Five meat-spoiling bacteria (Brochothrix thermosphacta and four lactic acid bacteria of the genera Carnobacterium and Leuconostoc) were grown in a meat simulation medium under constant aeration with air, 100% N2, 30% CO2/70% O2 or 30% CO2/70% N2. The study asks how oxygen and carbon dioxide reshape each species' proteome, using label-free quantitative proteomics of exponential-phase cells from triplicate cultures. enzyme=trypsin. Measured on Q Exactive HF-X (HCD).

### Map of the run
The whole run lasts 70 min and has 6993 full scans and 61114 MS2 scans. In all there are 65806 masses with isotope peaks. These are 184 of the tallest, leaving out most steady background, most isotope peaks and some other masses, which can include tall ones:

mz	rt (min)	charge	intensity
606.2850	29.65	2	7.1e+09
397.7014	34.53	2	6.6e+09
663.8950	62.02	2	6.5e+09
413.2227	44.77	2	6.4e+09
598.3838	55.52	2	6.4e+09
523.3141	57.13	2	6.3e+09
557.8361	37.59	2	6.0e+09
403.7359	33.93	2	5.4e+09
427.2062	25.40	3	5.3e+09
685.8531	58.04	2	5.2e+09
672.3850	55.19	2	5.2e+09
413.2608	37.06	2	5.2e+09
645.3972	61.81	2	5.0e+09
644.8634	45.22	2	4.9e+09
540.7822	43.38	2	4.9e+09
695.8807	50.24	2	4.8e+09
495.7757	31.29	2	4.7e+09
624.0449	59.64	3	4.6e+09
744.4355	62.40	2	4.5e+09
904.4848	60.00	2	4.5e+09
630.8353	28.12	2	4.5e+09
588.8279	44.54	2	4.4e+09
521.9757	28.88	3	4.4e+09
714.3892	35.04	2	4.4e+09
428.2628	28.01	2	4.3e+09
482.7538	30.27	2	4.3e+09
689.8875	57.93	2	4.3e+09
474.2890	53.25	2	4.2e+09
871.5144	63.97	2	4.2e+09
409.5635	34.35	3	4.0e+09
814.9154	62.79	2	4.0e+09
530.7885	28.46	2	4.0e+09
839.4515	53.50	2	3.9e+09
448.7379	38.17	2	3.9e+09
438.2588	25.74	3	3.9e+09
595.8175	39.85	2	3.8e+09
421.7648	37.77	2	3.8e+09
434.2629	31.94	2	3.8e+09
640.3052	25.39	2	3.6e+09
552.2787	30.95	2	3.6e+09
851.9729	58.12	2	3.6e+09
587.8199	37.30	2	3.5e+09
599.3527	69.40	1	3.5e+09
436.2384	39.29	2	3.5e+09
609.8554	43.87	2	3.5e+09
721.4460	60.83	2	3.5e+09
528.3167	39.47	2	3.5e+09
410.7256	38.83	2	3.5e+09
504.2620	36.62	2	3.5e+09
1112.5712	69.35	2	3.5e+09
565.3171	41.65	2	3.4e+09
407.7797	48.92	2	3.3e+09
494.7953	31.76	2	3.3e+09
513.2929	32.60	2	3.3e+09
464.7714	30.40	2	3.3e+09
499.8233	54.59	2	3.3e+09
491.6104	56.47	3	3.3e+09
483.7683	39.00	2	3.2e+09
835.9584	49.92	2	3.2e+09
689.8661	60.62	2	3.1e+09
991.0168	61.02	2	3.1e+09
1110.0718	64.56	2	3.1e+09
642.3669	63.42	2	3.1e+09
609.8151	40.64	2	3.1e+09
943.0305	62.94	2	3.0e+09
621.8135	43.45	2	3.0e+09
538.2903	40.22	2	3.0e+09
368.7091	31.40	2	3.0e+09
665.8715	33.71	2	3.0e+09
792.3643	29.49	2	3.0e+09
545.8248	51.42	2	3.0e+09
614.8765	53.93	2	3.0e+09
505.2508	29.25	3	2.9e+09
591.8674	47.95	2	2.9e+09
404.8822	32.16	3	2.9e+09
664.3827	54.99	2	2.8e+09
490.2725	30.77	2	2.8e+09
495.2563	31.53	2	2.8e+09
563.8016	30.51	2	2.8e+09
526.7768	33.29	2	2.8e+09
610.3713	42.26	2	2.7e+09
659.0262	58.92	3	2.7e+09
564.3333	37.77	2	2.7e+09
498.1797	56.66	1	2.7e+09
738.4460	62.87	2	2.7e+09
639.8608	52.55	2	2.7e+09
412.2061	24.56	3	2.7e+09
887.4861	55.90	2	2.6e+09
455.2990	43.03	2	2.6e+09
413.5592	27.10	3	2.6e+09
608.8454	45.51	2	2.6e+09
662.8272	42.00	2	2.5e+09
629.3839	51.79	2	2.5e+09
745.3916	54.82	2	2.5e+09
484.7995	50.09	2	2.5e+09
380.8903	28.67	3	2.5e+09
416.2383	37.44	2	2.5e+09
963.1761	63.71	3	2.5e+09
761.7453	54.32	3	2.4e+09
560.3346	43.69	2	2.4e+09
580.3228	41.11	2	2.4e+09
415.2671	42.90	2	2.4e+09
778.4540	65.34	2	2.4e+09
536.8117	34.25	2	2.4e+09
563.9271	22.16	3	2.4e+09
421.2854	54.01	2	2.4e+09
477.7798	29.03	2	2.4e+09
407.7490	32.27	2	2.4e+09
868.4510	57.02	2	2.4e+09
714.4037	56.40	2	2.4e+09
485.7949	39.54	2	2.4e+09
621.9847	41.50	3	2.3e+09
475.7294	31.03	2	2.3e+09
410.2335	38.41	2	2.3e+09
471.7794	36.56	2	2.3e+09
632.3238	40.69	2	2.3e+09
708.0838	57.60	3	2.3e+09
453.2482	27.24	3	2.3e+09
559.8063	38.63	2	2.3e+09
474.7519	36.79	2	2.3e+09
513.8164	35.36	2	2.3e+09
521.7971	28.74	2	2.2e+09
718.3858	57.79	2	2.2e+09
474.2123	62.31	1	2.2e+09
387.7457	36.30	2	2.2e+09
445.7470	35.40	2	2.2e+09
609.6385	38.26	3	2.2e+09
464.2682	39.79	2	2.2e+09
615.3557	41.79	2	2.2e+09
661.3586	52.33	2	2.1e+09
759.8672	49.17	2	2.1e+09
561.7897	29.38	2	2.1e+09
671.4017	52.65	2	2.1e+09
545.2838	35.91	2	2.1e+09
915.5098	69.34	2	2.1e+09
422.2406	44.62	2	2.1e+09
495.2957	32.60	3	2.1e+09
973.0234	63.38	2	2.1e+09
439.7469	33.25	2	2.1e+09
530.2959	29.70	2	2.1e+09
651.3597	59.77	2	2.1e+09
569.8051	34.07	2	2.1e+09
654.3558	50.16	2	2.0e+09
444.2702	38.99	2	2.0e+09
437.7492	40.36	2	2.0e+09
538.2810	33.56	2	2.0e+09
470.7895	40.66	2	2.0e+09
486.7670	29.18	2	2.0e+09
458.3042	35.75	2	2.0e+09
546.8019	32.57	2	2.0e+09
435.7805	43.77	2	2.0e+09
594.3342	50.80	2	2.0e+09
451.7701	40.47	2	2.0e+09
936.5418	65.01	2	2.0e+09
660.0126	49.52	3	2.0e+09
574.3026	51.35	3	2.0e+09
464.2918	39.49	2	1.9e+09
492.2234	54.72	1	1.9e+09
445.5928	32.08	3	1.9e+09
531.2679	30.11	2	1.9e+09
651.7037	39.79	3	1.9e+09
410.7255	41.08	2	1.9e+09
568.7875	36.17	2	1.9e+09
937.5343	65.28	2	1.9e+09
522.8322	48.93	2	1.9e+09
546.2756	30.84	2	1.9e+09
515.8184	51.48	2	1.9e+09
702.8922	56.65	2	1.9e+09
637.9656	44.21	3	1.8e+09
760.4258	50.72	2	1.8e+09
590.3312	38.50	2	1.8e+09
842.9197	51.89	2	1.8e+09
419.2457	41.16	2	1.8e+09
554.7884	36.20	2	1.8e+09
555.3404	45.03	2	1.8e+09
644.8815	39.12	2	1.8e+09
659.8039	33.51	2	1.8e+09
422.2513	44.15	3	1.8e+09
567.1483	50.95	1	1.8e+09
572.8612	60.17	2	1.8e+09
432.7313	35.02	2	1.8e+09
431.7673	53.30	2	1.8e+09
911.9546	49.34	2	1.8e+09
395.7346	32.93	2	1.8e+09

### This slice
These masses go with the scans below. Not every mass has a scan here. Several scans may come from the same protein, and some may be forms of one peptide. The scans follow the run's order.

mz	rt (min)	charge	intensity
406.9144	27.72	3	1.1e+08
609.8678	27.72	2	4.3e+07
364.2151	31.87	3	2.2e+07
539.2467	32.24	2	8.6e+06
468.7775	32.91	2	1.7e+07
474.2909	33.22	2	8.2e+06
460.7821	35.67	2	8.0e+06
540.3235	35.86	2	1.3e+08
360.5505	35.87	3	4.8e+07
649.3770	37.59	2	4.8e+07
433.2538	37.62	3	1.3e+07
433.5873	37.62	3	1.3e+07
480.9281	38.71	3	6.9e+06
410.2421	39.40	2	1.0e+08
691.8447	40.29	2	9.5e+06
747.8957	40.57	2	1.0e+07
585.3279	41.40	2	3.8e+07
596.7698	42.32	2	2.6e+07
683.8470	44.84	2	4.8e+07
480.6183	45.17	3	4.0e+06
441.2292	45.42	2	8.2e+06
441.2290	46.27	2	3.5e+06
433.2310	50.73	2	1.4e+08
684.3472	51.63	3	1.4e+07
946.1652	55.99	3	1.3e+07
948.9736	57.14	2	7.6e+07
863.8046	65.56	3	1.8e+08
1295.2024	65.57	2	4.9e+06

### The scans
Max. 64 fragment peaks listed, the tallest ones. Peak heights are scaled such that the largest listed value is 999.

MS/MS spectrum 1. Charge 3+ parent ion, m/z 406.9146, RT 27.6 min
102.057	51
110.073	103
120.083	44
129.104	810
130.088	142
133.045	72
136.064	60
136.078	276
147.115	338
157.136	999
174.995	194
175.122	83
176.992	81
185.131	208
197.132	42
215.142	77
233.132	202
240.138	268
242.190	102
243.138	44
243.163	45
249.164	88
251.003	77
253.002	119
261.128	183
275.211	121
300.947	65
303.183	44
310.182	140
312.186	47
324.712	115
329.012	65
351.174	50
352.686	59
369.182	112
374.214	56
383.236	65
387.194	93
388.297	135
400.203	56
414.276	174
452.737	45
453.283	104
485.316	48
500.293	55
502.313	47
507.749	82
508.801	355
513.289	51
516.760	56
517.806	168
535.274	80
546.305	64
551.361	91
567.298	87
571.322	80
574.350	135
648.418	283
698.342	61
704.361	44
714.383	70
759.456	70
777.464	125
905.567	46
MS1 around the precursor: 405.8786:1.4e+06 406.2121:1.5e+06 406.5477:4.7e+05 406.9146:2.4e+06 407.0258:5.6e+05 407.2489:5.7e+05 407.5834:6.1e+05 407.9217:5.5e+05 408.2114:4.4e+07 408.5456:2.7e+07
Peptide: AIEKEPYLKK
Estimated probability: 50%
Other candidates: ALEKEPYLKK [50%]
Ions assigned, taking the likeliest candidate: 157.136 is a2; 129.104 is y1-H2O; 508.801 is y8-H2O++; 147.115 is y1; 648.418 is y5; 136.078 is imm Y; 185.131 is b2; 233.132 is int. PY-CO; 261.128 is int. PY; 517.806 is y8++; 130.088 is y1-NH3; 388.297 is y3; 574.350 is y9++; 777.464 is y6; 275.211 is y2; 324.712 is y5++; 369.182 is int. EKE-H2O; 453.283 is y7++; 242.190 is int. LK; 387.194 is int. EKE; 551.361 is y4; 571.322 is b5; 215.142 is int. IE-CO; 759.456 is y6-H2O; 383.236 is y9+++; 374.214 is int. PYL; 102.057 is imm E; 502.313 is int. PYLK; 905.567 is y7; 243.138 is int. IE

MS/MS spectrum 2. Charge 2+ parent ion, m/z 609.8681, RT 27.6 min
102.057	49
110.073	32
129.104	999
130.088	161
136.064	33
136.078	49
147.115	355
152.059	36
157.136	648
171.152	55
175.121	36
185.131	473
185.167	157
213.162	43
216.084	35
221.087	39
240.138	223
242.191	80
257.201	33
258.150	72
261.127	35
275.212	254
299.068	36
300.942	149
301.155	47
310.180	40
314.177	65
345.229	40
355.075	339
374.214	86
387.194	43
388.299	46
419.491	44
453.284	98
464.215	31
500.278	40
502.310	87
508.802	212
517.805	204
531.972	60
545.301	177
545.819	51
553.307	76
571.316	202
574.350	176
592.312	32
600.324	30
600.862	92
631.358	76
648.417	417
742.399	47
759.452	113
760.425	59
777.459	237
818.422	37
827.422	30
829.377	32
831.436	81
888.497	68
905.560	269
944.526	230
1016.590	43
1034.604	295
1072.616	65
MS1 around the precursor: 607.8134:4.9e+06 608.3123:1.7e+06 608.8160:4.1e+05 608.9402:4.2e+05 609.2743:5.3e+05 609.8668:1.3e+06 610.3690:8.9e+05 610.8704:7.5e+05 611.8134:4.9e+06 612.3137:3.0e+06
Peptide: AIEKEPYLKK
Estimated probability: 50%
Other candidates: ALEKEPYLKK [50%]
Ions assigned, taking the likeliest candidate: 129.104 is y1-H2O; 157.136 is a2; 185.131 is b2; 648.417 is y5; 147.115 is y1; 1034.604 is y8; 905.560 is y7; 275.212 is y2; 777.459 is y6; 944.526 is b8; 240.138 is int. EK-H2O; 508.802 is y8-H2O++; 517.805 is y8++; 571.316 is b5; 574.350 is y9++; 130.088 is y1-NH3; 759.452 is y6-H2O; 453.284 is y7++; 600.862 is parent-H2O++; 502.310 is int. PYLK; 374.214 is int. PYL; 831.436 is b7; 242.191 is int. LK; 553.307 is b5-H2O; 258.150 is int. EK; 314.177 is b3; 1072.616 is b9; 102.057 is imm E; 136.078 is imm Y; 388.299 is y3; 1016.590 is y8-H2O; 387.194 is int. EKE; 500.278 is int. IEKE; 261.127 is int. PY; 257.201 is y2-H2O

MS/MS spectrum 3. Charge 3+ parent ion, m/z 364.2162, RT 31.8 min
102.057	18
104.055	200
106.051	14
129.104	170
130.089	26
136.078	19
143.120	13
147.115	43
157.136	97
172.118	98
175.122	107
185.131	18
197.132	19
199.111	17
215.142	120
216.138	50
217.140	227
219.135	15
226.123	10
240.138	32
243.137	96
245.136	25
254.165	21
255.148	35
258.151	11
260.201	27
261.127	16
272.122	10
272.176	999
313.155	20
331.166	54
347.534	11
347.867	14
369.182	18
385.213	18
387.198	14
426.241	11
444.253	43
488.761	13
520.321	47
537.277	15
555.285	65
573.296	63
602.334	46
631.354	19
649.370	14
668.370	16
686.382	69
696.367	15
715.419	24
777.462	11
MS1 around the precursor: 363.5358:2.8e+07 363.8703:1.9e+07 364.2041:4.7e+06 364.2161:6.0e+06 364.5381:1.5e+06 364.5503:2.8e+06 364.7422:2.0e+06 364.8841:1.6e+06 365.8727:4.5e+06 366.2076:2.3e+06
Peptide: AIEKEPYLK
Estimated probability: 45%
Other candidates: ALEKEPYLK [45%]
Ions assigned, taking the likeliest candidate: 129.104 is y1-H2O; 157.136 is a2; 520.321 is y4; 147.115 is y1; 260.201 is y2; 130.089 is y1-NH3; 631.354 is y5-H2O; 136.078 is imm Y; 102.057 is imm E; 185.131 is b2; 668.370 is b6; 649.370 is y5; 777.462 is y6

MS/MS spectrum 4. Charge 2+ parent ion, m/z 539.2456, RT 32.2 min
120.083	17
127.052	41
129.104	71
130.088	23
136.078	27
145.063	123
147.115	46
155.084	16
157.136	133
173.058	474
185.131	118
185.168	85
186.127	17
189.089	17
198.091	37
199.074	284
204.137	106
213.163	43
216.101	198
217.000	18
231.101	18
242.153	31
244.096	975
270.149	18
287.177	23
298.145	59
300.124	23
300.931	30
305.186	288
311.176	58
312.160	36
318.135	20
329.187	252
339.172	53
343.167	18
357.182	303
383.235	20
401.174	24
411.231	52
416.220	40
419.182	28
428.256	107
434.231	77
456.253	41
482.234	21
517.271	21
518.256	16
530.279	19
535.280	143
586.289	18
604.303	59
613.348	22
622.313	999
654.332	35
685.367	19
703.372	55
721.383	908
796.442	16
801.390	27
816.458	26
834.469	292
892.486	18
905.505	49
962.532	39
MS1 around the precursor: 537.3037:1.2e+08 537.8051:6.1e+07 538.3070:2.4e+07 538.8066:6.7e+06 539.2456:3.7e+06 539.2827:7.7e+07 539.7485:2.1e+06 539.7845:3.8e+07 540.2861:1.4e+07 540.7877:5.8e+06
Peptide: M[+15.9949]EFSYQTR
Estimated probability: 90%
Ions assigned: 654.332 is y5; 136.078 is imm Y; 801.390 is y6; 120.083 is imm F

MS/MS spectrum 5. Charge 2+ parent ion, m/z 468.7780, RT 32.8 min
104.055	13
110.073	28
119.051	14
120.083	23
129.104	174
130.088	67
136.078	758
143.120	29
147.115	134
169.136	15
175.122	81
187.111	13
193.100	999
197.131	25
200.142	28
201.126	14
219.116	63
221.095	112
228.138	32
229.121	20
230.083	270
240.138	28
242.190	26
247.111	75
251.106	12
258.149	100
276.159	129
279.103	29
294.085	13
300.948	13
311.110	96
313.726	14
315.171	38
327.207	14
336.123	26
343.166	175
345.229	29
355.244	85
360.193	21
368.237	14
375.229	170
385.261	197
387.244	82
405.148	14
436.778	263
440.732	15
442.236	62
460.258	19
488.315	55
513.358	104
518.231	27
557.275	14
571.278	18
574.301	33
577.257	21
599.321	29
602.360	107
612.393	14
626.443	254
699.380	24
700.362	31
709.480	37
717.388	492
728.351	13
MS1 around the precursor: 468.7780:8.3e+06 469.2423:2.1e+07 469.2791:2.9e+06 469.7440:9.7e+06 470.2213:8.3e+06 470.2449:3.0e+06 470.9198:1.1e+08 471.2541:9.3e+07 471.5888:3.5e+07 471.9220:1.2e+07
Peptide: YM[+15.9949]LKPLR
Estimated probability: 99%
Ions assigned: 136.078 is imm Y; 436.778 is parent-CH4SO++; 626.443 is y5; 385.261 is y3; 513.358 is y4; 311.110 is b2; 355.244 is y6-CH4SO++; 387.244 is y6++; 175.122 is y1; 247.111 is b2-CH4SO; 709.480 is y6-CH4SO; 313.726 is y5++; 368.237 is y3-NH3; 104.055 is imm M
Likely also present: GYDNIVEK (2+, m/z 469.24): 147.115 is y1; 221.095 is b2; 276.159 is y2; 336.123 is b3; 375.229 is y3; 488.315 is y4; 602.360 is y5; 717.388 is y6

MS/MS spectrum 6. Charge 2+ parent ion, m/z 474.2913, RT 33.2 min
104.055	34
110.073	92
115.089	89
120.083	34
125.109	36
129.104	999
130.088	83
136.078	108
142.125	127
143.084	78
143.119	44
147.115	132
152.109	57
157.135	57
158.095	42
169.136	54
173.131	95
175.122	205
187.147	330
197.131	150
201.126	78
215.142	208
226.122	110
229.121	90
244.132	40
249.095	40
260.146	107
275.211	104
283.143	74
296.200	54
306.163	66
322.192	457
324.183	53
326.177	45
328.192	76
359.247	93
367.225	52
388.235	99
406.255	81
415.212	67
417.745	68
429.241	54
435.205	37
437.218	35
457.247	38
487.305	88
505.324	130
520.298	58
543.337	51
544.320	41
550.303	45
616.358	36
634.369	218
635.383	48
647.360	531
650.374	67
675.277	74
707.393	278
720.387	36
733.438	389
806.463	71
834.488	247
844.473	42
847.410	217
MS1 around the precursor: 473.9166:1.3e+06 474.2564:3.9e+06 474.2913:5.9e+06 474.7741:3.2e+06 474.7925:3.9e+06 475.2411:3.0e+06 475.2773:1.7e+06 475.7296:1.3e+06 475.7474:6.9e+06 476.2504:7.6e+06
Peptide: LTVEVMKK
Estimated probability: 99%
Ions assigned: 129.104 is y1-H2O; 733.438 is y6; 187.147 is a2; 834.488 is y7; 634.369 is y5; 215.142 is b2; 197.131 is b2-H2O; 147.115 is y1; 505.324 is y4; 275.211 is y2; 130.088 is y1-NH3; 406.255 is y3; 328.192 is int. VEV; 417.745 is y7++; 296.200 is b3-H2O; 429.241 is int. TVEV; 367.225 is y6++; 616.358 is y5-H2O; 104.055 is imm M
Likely also present: AAVGYVVNR (2+, m/z 474.77): 143.084 is b2; 175.122 is y1; 388.235 is y3; 487.305 is y4; 650.374 is y5; 707.393 is y6; 806.463 is y7

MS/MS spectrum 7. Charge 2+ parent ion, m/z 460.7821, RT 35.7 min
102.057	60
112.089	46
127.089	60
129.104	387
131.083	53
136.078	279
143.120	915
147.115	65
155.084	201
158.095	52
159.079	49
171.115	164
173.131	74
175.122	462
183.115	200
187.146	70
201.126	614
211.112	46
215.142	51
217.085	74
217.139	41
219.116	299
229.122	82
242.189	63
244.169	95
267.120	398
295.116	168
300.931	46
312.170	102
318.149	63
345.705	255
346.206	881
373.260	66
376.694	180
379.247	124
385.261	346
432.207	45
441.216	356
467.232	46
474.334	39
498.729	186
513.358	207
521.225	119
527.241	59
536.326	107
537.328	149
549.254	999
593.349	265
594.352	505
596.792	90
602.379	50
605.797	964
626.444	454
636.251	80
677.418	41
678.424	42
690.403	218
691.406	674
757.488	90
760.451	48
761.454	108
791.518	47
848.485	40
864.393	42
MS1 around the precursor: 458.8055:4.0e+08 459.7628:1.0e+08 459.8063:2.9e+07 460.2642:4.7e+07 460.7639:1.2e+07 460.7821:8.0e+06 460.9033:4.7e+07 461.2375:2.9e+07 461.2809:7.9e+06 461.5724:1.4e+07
Against scan 5, this peptide measures about 15.99 Da lighter. Shared peaks include that scan's y1, y3, y4 and y5. Moved by the same mass, divided by the ion's charge: scan 5's b2 to 295.116, y6++ to 379.247.
Peptide: YMLKPLR
Estimated probability: 90%
Ions assigned: 175.122 is y1; 626.444 is y5; 267.120 is a2; 385.261 is y3; 136.078 is imm Y; 513.358 is y4; 295.116 is b2; 379.247 is y6++; 757.488 is y6; 158.095 is y1-NH3; 112.089 is imm R-NH3
Likely also present: EVPGYVVR (2+, m/z 459.76): 229.122 is b2; 373.260 is y3; 536.326 is y4; 593.349 is y5; 690.403 is y6

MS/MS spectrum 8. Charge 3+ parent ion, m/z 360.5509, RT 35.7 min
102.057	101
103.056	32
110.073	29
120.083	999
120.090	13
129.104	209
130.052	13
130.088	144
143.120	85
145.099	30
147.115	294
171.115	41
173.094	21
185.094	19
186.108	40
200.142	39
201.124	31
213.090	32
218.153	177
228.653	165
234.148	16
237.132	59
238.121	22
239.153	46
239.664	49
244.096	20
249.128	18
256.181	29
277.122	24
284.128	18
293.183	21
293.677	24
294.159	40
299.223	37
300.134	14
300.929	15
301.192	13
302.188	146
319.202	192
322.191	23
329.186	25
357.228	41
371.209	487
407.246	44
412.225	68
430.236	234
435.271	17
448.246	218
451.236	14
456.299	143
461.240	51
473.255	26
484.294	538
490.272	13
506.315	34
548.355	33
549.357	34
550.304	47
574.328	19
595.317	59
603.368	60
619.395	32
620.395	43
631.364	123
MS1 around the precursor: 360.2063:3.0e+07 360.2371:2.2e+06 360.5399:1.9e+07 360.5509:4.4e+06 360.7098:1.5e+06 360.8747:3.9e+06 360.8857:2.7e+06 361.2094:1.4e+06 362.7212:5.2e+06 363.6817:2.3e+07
Peptide: GVHLVIDQAK
Estimated probability: 99%
Ions assigned: 147.115 is y1; 129.104 is a2; 218.153 is y2; 130.088 is y1-NH3; 461.240 is y4; 407.246 is b4; 294.159 is b3; 200.142 is y2-H2O; 506.315 is b5; 619.395 is b6; 201.124 is y2-NH3; 110.073 is imm H; 329.186 is y3-NH3; 574.328 is y5
Likely also present: VRDLFETAK (3+, m/z 360.21): 256.181 is b2; 319.202 is y3; 371.209 is b3; 448.246 is y4; 484.294 is b4; 595.317 is y5; 631.364 is b5

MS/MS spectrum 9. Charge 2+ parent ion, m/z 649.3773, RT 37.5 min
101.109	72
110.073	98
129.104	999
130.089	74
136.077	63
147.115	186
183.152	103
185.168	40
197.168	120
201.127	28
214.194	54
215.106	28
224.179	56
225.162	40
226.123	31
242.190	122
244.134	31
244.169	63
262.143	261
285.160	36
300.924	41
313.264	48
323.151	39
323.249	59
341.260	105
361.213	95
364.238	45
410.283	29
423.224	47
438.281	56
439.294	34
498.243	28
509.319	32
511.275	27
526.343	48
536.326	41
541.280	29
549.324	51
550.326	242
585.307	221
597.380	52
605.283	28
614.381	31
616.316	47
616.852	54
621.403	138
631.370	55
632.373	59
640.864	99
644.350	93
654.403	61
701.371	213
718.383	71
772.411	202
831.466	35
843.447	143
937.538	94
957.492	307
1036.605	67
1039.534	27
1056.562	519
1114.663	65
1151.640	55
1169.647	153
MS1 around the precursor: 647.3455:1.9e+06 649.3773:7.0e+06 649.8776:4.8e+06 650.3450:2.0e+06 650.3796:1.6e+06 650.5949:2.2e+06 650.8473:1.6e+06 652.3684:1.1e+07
Peptide: KIVNAAGPWVDK
Estimated probability: 99%
Ions assigned: 129.104 is y1-H2O; 1056.562 is y10; 957.492 is y9; 262.143 is y2; 701.371 is y6; 772.411 is y7; 147.115 is y1; 1169.647 is y11; 843.447 is y8; 242.190 is b2; 341.260 is b3; 640.864 is parent-NH3++; 361.213 is y3; 937.538 is b9; 644.350 is y5; 130.089 is y1-NH3; 101.109 is a1; 1036.605 is b10; 654.403 is b7; 323.249 is b3-H2O; 438.281 is b4-NH3; 224.179 is b2-H2O; 1151.640 is b11; 214.194 is a2; 597.380 is b6; 313.264 is a3; 526.343 is b5; 225.162 is b2-NH3; 285.160 is int. VNA; 509.319 is b5-NH3; 226.123 is int. AGP; 244.134 is y2-H2O; 498.243 is int. PWVD; 215.106 is int. VD; 1039.534 is y10-NH3

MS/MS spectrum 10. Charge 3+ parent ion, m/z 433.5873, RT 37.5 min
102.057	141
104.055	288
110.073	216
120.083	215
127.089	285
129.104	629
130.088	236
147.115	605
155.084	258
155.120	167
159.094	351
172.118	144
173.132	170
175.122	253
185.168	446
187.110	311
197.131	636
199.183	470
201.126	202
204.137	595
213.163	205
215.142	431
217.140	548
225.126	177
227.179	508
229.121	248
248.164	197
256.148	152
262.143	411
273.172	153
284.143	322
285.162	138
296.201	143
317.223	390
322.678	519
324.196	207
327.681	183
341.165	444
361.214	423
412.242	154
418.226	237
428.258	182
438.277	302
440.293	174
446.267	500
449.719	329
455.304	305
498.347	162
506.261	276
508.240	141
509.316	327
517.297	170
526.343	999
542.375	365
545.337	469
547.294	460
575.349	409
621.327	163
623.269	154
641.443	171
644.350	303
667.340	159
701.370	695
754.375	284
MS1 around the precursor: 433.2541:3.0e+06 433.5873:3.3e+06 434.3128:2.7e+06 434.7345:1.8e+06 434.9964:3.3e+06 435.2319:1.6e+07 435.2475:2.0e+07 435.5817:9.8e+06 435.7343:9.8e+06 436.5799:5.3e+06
Peptide: KIVNAAGPWVDK via the M+1 peak
Estimated probability: 99%
Ions assigned: 526.343 is b5; 701.370 is y6; 129.104 is y1-H2O; 147.115 is y1; 322.678 is y5++; 547.294 is y4; 341.165 is int. GPW; 361.214 is y3; 262.143 is y2; 159.094 is imm W; 509.316 is b5-NH3; 455.304 is b4; 644.350 is y5; 438.277 is b4-NH3; 130.088 is y1-NH3; 498.347 is a5; 285.162 is int. VNA

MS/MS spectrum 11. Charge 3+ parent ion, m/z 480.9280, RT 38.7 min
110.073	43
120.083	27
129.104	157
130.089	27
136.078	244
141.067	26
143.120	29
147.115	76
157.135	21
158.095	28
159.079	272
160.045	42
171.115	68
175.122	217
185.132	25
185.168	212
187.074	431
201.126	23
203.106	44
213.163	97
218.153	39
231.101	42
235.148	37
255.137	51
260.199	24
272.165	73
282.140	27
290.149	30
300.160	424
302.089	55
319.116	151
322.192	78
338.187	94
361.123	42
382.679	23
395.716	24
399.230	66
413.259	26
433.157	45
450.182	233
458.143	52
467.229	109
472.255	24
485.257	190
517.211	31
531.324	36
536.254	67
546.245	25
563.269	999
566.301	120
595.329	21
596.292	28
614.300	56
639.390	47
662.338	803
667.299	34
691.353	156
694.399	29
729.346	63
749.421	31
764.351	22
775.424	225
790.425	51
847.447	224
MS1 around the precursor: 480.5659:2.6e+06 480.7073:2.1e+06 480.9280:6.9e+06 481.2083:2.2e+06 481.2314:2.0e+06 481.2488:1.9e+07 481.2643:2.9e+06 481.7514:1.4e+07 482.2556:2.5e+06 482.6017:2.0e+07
Peptide: EGLKGAGVYVEYR
Estimated probability: 85%
Other candidates: anything else [15%]
Ions assigned: 187.074 is b2; 300.160 is b3; 159.079 is a2; 136.078 is imm Y; 175.122 is y1; 566.301 is y4; 467.229 is y3; 338.187 is y2; 272.165 is a3; 694.399 is b8-H2O; 158.095 is y1-NH3; 595.329 is b7-H2O
Likely also present: DALVIC[+57.0215]DR (2+, m/z 481.25): 290.149 is y2; 399.230 is b4; 450.182 is y3; 563.269 is y4; 662.338 is y5; 775.424 is y6

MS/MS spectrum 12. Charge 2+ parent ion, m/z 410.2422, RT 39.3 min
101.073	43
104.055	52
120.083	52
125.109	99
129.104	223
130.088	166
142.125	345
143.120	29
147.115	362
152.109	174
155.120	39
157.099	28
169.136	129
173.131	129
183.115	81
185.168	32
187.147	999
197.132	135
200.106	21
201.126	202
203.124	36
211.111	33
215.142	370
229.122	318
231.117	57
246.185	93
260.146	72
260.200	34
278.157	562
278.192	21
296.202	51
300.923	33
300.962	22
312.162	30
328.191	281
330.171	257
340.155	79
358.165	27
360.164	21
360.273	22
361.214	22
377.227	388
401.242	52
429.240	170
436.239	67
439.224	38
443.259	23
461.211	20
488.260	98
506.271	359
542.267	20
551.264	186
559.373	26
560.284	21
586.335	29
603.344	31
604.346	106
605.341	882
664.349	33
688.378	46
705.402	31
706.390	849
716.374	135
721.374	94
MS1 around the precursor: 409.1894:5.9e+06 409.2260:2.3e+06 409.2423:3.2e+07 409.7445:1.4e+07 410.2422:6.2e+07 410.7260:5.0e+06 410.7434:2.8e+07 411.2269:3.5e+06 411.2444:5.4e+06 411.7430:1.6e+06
Compared with scan 6, this peptide measures about 128.10 Da lighter. The peaks in common include scan 6's b2 and y1. Moved by the same mass: scan 6's y3 to 278.157 (y2 here), y4 to 377.227 (y3 here), y5 to 506.271 (y4 here), y6 to 605.341 (y5 here), y7 to 706.390 (y6 here).
Peptide: LTVEVMK
Estimated probability: 99%
Ions assigned: 187.147 is a2; 605.341 is y5; 706.390 is y6; 278.157 is y2; 377.227 is y3; 215.142 is b2; 147.115 is y1; 506.271 is y4; 229.122 is int. VE; 328.191 is int. VEV; 330.171 is int. TVE; 129.104 is y1-H2O; 201.126 is int. TV; 429.240 is int. TVEV; 130.088 is y1-NH3; 197.132 is b2-H2O; 173.131 is int. TV-CO; 488.260 is y4-H2O; 183.115 is int. TV-H2O; 260.146 is y2-H2O; 104.055 is imm M; 296.202 is b3-H2O; 688.378 is y6-H2O; 211.111 is int. VE-H2O; 312.162 is int. TVE-H2O; 443.259 is b4; 360.164 is int. EVM

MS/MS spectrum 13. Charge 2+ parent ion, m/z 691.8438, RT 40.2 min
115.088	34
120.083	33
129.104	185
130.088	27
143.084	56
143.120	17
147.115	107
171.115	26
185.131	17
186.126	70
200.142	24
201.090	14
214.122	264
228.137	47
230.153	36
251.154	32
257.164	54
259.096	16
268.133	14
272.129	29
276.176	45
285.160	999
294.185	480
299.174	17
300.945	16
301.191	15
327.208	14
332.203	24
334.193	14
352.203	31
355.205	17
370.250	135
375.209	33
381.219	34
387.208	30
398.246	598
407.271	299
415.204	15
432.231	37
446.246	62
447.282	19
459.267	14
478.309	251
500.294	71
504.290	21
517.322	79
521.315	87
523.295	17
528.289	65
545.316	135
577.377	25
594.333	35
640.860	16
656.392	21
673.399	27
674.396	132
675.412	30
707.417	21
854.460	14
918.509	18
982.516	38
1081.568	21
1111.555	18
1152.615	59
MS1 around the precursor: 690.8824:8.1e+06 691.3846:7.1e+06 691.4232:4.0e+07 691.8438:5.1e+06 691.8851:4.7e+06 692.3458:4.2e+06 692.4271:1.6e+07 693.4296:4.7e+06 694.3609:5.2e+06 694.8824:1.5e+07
Peptide: AAEEGAM[+15.9949]IANYVK
Estimated probability: 90%
Ions assigned: 129.104 is y1-H2O; 147.115 is y1; 143.084 is b2; 982.516 is y9; 594.333 is y5; 115.088 is a2; 272.129 is b3; 130.088 is y1-NH3; 707.417 is y6; 1111.555 is y10; 523.295 is y4; 854.460 is y7

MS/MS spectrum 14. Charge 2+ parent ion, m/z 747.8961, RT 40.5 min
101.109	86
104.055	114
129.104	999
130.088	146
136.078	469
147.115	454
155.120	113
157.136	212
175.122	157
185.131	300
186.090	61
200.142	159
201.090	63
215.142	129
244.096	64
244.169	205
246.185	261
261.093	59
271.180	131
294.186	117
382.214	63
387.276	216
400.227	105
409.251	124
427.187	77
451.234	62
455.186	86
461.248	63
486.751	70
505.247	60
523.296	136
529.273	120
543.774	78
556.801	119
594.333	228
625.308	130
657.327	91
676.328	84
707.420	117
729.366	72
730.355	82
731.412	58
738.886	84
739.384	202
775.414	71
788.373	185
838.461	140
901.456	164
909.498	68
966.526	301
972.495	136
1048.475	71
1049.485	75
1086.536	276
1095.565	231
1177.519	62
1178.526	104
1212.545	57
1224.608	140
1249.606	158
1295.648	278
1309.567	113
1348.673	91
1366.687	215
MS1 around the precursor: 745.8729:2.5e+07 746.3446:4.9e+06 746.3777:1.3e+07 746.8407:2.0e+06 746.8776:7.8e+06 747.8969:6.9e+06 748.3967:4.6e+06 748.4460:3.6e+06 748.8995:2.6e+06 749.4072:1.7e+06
Compared with scan 13, the neutral mass is about 112.10 Da heavier. Recurring here: that scan's y1, y4, y5 and y6.
Peptide: KAAEEGAMIANYVK
Estimated probability: 99%
Ions assigned: 129.104 is y1-H2O; 136.078 is imm Y; 147.115 is y1; 966.526 is y9; 185.131 is int. IA; 1295.648 is y12; 1086.536 is b11; 246.185 is y2; 1095.565 is y10; 594.333 is y5; 1366.687 is y13; 157.136 is int. IA-CO; 739.384 is parent-NH3++; 788.373 is b8; 901.456 is b9; 200.142 is b2; 1249.606 is b12; 130.088 is y1-NH3; 1224.608 is y11; 838.461 is y7; 523.296 is y4; 972.495 is b10; 271.180 is b3; 625.308 is b12++; 409.251 is y3; 529.273 is b5; 707.420 is y6; 104.055 is imm M; 400.227 is b4; 657.327 is b7; 1348.673 is b13; 101.109 is a1; 738.886 is parent-H2O++; 543.774 is b11++; 486.751 is b10++; 909.498 is y8; 382.214 is b4-H2O; 201.090 is int. AE; 451.234 is b9++; 186.090 is int. AN

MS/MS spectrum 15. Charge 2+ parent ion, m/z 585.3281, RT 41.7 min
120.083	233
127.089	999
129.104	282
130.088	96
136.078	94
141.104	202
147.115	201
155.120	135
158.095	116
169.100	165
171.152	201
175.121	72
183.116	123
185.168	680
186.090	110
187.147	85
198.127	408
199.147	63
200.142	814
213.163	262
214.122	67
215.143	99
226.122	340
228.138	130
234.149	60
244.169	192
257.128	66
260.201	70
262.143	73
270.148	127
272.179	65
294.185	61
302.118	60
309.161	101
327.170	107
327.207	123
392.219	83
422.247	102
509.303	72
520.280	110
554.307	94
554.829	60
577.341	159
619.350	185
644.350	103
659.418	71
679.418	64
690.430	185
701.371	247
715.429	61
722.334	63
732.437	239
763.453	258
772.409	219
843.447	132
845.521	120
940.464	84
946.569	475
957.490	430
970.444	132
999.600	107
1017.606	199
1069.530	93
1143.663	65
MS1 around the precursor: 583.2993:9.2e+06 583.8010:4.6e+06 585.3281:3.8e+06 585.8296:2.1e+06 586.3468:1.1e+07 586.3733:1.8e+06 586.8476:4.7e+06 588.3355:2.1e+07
Relative to scan 9, the neutral mass is about 128.10 Da lighter. Recurring here: that scan's y1, y2, y5, y6, y7, y8 and y9. Shifted by that mass: scan 9's b3 to 213.163 (b2 here).
Peptide: IVNAAGPWVDK
Estimated probability: 99%
Ions assigned: 185.168 is a2; 957.490 is y9; 226.122 is int. AGP; 129.104 is y1-H2O; 213.163 is b2; 701.371 is y6; 772.409 is y7; 147.115 is y1; 843.447 is y8; 327.207 is b3; 644.350 is y5; 130.088 is y1-NH3; 940.464 is y9-NH3; 262.143 is y2; 257.128 is int. NAA

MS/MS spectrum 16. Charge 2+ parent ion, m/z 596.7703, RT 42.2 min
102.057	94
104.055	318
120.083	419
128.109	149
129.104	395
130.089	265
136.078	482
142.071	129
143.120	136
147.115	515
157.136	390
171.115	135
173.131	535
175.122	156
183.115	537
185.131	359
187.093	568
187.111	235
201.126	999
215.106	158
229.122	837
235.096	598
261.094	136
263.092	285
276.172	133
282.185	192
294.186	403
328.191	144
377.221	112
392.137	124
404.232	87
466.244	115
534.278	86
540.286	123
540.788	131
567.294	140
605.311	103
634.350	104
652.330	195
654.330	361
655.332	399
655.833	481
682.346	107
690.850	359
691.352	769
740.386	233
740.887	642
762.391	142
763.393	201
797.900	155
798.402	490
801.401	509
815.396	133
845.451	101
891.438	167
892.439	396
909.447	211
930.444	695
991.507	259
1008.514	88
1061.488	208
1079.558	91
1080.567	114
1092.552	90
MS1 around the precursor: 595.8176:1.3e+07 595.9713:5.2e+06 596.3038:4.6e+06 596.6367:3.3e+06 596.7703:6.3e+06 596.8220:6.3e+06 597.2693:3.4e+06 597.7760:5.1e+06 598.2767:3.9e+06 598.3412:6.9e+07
Peptide: MMEFSYQTR
Estimated probability: 99%
Ions assigned: 930.444 is y7; 235.096 is a2; 801.401 is y6; 136.078 is imm Y; 120.083 is imm F; 654.330 is y5; 104.055 is imm M; 263.092 is b2; 1061.488 is y8; 175.122 is y1; 567.294 is y4; 276.172 is y2; 392.137 is b3; 102.057 is imm E; 404.232 is y3

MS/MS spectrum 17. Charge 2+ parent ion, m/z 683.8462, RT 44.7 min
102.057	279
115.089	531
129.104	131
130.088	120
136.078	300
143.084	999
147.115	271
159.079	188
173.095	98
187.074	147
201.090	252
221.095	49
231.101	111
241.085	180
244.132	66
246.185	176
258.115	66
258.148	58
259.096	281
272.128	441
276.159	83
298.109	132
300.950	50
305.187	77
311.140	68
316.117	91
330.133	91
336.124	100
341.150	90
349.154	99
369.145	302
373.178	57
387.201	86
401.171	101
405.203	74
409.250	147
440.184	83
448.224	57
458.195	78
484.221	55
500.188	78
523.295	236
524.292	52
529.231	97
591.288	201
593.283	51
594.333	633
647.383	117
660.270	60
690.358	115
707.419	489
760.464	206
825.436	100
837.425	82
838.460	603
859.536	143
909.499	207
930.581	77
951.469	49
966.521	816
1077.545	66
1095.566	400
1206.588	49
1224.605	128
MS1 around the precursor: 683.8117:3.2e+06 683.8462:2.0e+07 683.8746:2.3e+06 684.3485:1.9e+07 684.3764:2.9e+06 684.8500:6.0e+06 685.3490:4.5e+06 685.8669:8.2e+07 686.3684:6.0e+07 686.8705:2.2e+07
Compared with scan 13, the neutral mass is about 16.00 Da lighter. The peaks in common include scan 13's b2, b3, y1, y4, y5 and y6. Shifted by that mass: scan 13's y7 to 838.460, y9 to 966.521, y10 to 1095.566.
Peptide: AAEEGAMIANYVK
Estimated probability: 99%
Ions assigned: 143.084 is b2; 966.521 is y9; 594.333 is y5; 838.460 is y7; 115.089 is a2; 707.419 is y6; 272.128 is b3; 1095.566 is y10; 136.078 is imm Y; 259.096 is int. EE; 102.057 is imm E; 147.115 is y1; 201.090 is int. AE; 523.295 is y4; 909.499 is y8; 241.085 is int. EE-H2O; 246.185 is y2; 409.250 is y3; 298.109 is int. EEG-H2O; 129.104 is y1-H2O; 1224.605 is y11; 130.088 is y1-NH3; 231.101 is int. EE-CO; 401.171 is b4; 349.154 is int. ANY; 173.095 is int. AE-CO; 529.231 is b6; 316.117 is int. EEG; 330.133 is int. AEE; 440.184 is b5-H2O; 458.195 is b5; 244.132 is a3; 1077.545 is y10-H2O; 660.270 is b7; 373.178 is a4; 448.224 is int. ANYV; 1206.588 is y11-H2O
Likely also present: DADNNFVWEEK (2+, m/z 683.81): 187.074 is b2; 276.159 is y2; 405.203 is y3; 591.288 is y4; 690.358 is y5; 837.425 is y6; 951.469 is y7

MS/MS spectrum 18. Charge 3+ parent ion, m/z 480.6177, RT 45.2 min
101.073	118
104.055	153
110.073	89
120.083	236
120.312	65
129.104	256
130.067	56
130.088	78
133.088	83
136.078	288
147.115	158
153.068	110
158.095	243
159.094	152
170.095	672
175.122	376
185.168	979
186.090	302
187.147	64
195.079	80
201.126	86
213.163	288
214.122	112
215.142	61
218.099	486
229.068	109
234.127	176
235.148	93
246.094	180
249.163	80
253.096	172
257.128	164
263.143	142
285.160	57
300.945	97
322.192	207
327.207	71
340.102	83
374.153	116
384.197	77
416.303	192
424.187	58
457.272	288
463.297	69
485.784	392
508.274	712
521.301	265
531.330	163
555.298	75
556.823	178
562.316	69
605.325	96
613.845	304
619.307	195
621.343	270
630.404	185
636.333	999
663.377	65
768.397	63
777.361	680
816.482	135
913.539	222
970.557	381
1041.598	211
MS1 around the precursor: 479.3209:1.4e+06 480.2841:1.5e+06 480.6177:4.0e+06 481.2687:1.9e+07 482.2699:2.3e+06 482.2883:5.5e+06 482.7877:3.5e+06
Peptide: IVNAAGPWVDKLR via the M+1 peak
Estimated probability: 99%
Ions assigned: 185.168 is a2; 485.784 is y8++; 970.557 is y8; 175.122 is y1; 613.845 is y11++; 457.272 is y7++; 213.163 is b2; 521.301 is y9++; 158.095 is y1-NH3; 913.539 is y7; 1041.598 is y9; 416.303 is y3; 630.404 is y5; 556.823 is y10++; 257.128 is int. NAA; 531.330 is y4; 159.094 is imm W; 816.482 is y6; 605.325 is y11-NH3++; 327.207 is b3; 663.377 is y12++; 285.160 is int. VNA

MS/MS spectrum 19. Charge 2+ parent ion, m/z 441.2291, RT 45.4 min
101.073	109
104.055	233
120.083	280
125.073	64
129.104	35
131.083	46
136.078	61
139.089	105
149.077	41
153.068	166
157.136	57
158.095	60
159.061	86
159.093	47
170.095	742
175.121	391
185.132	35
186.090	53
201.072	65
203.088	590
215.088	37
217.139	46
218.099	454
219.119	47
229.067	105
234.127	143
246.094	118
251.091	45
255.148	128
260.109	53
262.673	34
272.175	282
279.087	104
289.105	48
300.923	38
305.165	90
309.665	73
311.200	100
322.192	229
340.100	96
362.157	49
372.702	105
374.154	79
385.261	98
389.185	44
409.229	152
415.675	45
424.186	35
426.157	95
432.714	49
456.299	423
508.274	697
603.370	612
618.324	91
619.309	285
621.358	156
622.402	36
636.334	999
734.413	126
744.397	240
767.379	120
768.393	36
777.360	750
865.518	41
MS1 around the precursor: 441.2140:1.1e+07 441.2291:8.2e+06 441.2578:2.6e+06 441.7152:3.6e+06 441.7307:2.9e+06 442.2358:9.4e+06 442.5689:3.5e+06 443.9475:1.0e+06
Peptide: M[+15.9949]MFAIPR
Estimated probability: 98%
Ions assigned: 603.370 is y5; 456.299 is y4; 175.121 is y1; 272.175 is y2; 120.083 is imm F; 104.055 is imm M; 409.229 is parent-CH4SO++; 255.148 is y2-NH3; 734.413 is y6; 279.087 is b2; 385.261 is y3; 426.157 is b3; 158.095 is y1-NH3; 362.157 is b3-CH4SO; 432.714 is parent-NH3++; 251.091 is a2; 215.088 is b2-CH4SO

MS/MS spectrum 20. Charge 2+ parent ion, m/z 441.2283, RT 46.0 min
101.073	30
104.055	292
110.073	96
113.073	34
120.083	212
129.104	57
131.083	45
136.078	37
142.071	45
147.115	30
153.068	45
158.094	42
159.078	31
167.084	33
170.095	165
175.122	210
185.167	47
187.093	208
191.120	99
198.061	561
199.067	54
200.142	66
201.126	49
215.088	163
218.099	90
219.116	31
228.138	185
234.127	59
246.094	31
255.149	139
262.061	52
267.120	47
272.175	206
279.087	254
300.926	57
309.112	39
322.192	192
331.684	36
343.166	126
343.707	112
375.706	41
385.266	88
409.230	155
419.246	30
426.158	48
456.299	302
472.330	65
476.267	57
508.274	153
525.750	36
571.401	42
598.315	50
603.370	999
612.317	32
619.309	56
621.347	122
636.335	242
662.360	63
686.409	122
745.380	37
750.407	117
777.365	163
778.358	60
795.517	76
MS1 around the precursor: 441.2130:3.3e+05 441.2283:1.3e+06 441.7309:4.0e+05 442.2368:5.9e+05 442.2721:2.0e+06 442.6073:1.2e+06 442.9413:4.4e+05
Same precursor as scan 19. A modification may sit on another residue here, which would move the fragments between the two sites. The peaks in common include that scan's b2, b3, y1, y2, y4 and y5.
Peptide: MM[+15.9949]FAIPR
Estimated probability: 99%
Ions assigned: 603.370 is y5; 456.299 is y4; 104.055 is imm M; 279.087 is b2; 120.083 is imm F; 175.122 is y1; 272.175 is y2; 215.088 is b2-CH4SO; 409.230 is parent-CH4SO++; 255.149 is y2-NH3; 686.409 is y6-CH4SO; 750.407 is y6; 343.707 is y6-CH4SO++; 426.158 is b3; 158.094 is y1-NH3; 375.706 is y6++

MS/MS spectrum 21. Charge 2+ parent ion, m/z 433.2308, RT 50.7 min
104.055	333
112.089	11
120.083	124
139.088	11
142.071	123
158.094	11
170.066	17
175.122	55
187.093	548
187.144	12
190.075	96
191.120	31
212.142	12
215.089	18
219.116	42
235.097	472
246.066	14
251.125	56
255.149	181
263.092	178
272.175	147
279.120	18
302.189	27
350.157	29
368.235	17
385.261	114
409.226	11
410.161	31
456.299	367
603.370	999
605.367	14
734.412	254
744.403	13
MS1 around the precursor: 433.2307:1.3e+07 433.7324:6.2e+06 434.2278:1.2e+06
Compared with scan 20, this peptide measures about 16.00 Da lighter. Recurring here: that scan's y1, y2, y4 and y5. Moved by the same mass: that scan's b2 to 263.092, b3 to 410.161, y6 to 734.412.
Peptide: MMFAIPR
Estimated probability: 99%
Ions assigned: 603.370 is y5; 235.097 is a2; 456.299 is y4; 104.055 is imm M; 734.412 is y6; 255.149 is y2-NH3; 263.092 is b2; 272.175 is y2; 120.083 is imm F; 385.261 is y3; 251.125 is int. MF-CO; 175.122 is y1; 219.116 is int. FA; 191.120 is int. FA-CO; 410.161 is b3; 350.157 is int. MFA; 302.189 is y5++; 279.120 is int. MF; 368.235 is y3-NH3; 158.094 is y1-NH3; 112.089 is imm R-NH3

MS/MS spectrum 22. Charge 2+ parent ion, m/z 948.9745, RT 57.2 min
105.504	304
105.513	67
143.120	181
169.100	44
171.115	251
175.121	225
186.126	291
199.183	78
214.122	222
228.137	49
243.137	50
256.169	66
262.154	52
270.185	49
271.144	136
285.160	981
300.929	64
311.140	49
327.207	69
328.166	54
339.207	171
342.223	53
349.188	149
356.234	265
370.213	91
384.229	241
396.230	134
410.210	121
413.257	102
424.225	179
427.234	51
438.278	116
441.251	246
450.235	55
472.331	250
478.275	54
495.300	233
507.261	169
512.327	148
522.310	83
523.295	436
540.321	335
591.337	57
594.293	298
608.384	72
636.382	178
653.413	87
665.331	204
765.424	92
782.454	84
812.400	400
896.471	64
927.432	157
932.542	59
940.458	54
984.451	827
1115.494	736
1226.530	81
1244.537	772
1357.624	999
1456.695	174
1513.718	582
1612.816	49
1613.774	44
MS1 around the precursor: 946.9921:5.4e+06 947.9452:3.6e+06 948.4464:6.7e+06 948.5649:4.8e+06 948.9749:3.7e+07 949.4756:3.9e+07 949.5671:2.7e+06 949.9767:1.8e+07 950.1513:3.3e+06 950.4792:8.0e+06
Peptide: GLNVGVLEMGDFASGTSSR
Estimated probability: 99%
Ions assigned: 1357.624 is y13; 285.160 is b3; 984.451 is y10; 1244.537 is y12; 1115.494 is y11; 1513.718 is y15; 523.295 is b6-NH3; 812.400 is y8; 540.321 is b6; 594.293 is y6; 186.126 is int. NV-CO; 356.234 is a4; 171.115 is b2; 441.251 is b5; 384.229 is b4; 175.121 is y1; 214.122 is int. NV; 665.331 is y7; 143.120 is a2; 424.225 is b5-NH3; 636.382 is b7-NH3; 1456.695 is y14; 507.261 is y5; 927.432 is y9; 349.188 is y3; 512.327 is a6; 271.144 is int. NVG; 413.257 is a5; 765.424 is b8-NH3; 370.213 is int. NVGV; 653.413 is b7; 782.454 is b8; 522.310 is b6-H2O; 1226.530 is y12-H2O; 327.207 is int. LNV; 256.169 is int. VGV; 896.471 is b9-NH3; 450.235 is y4; 940.458 is parent-NH3++; 262.154 is y2; 243.137 is int. LE; 228.137 is int. LN; 270.185 is int. GVL

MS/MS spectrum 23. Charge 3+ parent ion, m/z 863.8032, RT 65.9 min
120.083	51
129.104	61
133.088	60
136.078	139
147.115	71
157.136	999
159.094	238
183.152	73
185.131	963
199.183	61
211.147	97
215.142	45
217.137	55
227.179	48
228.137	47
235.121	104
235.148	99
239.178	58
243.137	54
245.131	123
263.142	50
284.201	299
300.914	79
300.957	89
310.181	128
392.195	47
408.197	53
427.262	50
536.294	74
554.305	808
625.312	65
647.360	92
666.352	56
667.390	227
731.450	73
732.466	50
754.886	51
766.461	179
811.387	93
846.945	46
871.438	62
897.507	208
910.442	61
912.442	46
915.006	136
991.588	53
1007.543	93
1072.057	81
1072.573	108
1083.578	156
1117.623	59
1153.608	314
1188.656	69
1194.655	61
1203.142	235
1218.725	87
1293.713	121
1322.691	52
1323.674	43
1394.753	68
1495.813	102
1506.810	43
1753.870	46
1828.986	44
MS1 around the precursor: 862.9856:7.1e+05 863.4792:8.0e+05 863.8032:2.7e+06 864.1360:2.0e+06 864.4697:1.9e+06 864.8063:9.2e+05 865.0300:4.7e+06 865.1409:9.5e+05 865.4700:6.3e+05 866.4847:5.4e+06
Peptide: AIVYENAPHVTTPLWMVLPFYK
Estimated probability: 99%
Ions assigned: 157.136 is a2; 185.131 is b2; 554.305 is y4; 1153.608 is y19++; 284.201 is b3; 159.094 is imm W; 1203.142 is y20++; 667.390 is y5; 897.507 is y7; 766.461 is y6; 1083.578 is y8; 136.078 is imm Y; 915.006 is y15++; 310.181 is y2; 245.131 is int. PF; 1293.713 is y10; 235.121 is int. PH; 1495.813 is y12; 235.148 is int. VY-CO; 211.147 is int. PL; 1007.543 is y17++; 647.360 is y10++; 1072.057 is y18++; 536.294 is y4-H2O; 183.152 is int. PL-CO; 147.115 is y1; 1394.753 is y11; 129.104 is y1-H2O; 217.137 is int. PF-CO; 408.197 is int. PFY; 120.083 is imm F; 263.142 is int. VY; 846.945 is b15++; 1828.986 is y15; 1506.810 is b14

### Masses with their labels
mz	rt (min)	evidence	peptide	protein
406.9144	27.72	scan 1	AIEKEPYLKK (I or L uncertain)	Alpha-glycerophosphate oxidase (A0A7Z8D185)
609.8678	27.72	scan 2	AIEKEPYLKK (I or L uncertain)	Alpha-glycerophosphate oxidase (A0A7Z8D185)
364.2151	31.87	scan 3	AIEKEPYLK (I or L uncertain)	Alpha-glycerophosphate oxidase (A0A7Z8D185)
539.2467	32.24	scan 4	M[+15.9949]EFSYQTR	Alpha-glycerophosphate oxidase (A0A7Z8D185)
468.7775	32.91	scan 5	YM[+15.9949]LKPLR	Alpha-glycerophosphate oxidase (A0A7Z8D185)
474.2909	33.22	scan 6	LTVEVMKK	Alpha-glycerophosphate oxidase (A0A7Z8D185)
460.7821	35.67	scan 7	YMLKPLR	Alpha-glycerophosphate oxidase (A0A7Z8D185)
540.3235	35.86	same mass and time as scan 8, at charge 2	GVHLVIDQAK	Alpha-glycerophosphate oxidase (A0A7Z8D185)
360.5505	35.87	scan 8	GVHLVIDQAK	Alpha-glycerophosphate oxidase (A0A7Z8D185)
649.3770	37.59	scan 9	KIVNAAGPWVDK	Alpha-glycerophosphate oxidase (A0A7Z8D185)
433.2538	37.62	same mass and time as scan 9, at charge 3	KIVNAAGPWVDK	Alpha-glycerophosphate oxidase (A0A7Z8D185)
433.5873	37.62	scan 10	KIVNAAGPWVDK via the M+1 peak	Alpha-glycerophosphate oxidase (A0A7Z8D185)
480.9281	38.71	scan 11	EGLKGAGVYVEYR	Alpha-glycerophosphate oxidase (A0A7Z8D185)
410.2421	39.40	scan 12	LTVEVMK	Alpha-glycerophosphate oxidase (A0A7Z8D185)
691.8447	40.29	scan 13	AAEEGAM[+15.9949]IANYVK	Alpha-glycerophosphate oxidase (A0A7Z8D185)
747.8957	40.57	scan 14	KAAEEGAMIANYVK	Alpha-glycerophosphate oxidase (A0A7Z8D185)
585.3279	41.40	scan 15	IVNAAGPWVDK	Alpha-glycerophosphate oxidase (A0A7Z8D185)
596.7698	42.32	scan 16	MMEFSYQTR	Alpha-glycerophosphate oxidase (A0A7Z8D185)
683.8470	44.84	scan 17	AAEEGAMIANYVK	Alpha-glycerophosphate oxidase (A0A7Z8D185)
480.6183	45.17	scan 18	IVNAAGPWVDKLR via the M+1 peak	Alpha-glycerophosphate oxidase (A0A7Z8D185)
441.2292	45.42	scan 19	M[+15.9949]MFAIPR	Alpha-glycerophosphate oxidase (A0A7Z8D185)
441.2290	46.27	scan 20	MM[+15.9949]FAIPR	Alpha-glycerophosphate oxidase (A0A7Z8D185)
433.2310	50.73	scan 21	MMFAIPR	Alpha-glycerophosphate oxidase (A0A7Z8D185)
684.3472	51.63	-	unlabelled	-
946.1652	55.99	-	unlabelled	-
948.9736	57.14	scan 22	GLNVGVLEMGDFASGTSSR	Alpha-glycerophosphate oxidase (A0A7Z8D185)
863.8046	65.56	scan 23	AIVYENAPHVTTPLWMVLPFYK	Alpha-glycerophosphate oxidase (A0A7Z8D185)
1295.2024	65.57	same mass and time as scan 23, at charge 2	AIVYENAPHVTTPLWMVLPFYK	Alpha-glycerophosphate oxidase (A0A7Z8D185)

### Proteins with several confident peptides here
- Scans 1, 2, 3, 4, 5, 6, 7, 8, 9, 10, 11, 12, 13, 14, 15, 16, 17, 18, 19, 20, 21, 22 and 23: 17 peptides of Alpha-glycerophosphate oxidase (CKN69_02140, A0A7Z8D185). These scans cover residues 1-9, 43-61, 89-110, 139-168, 174-194, 226-239, 255-264 and 282-288 of its 551 residues.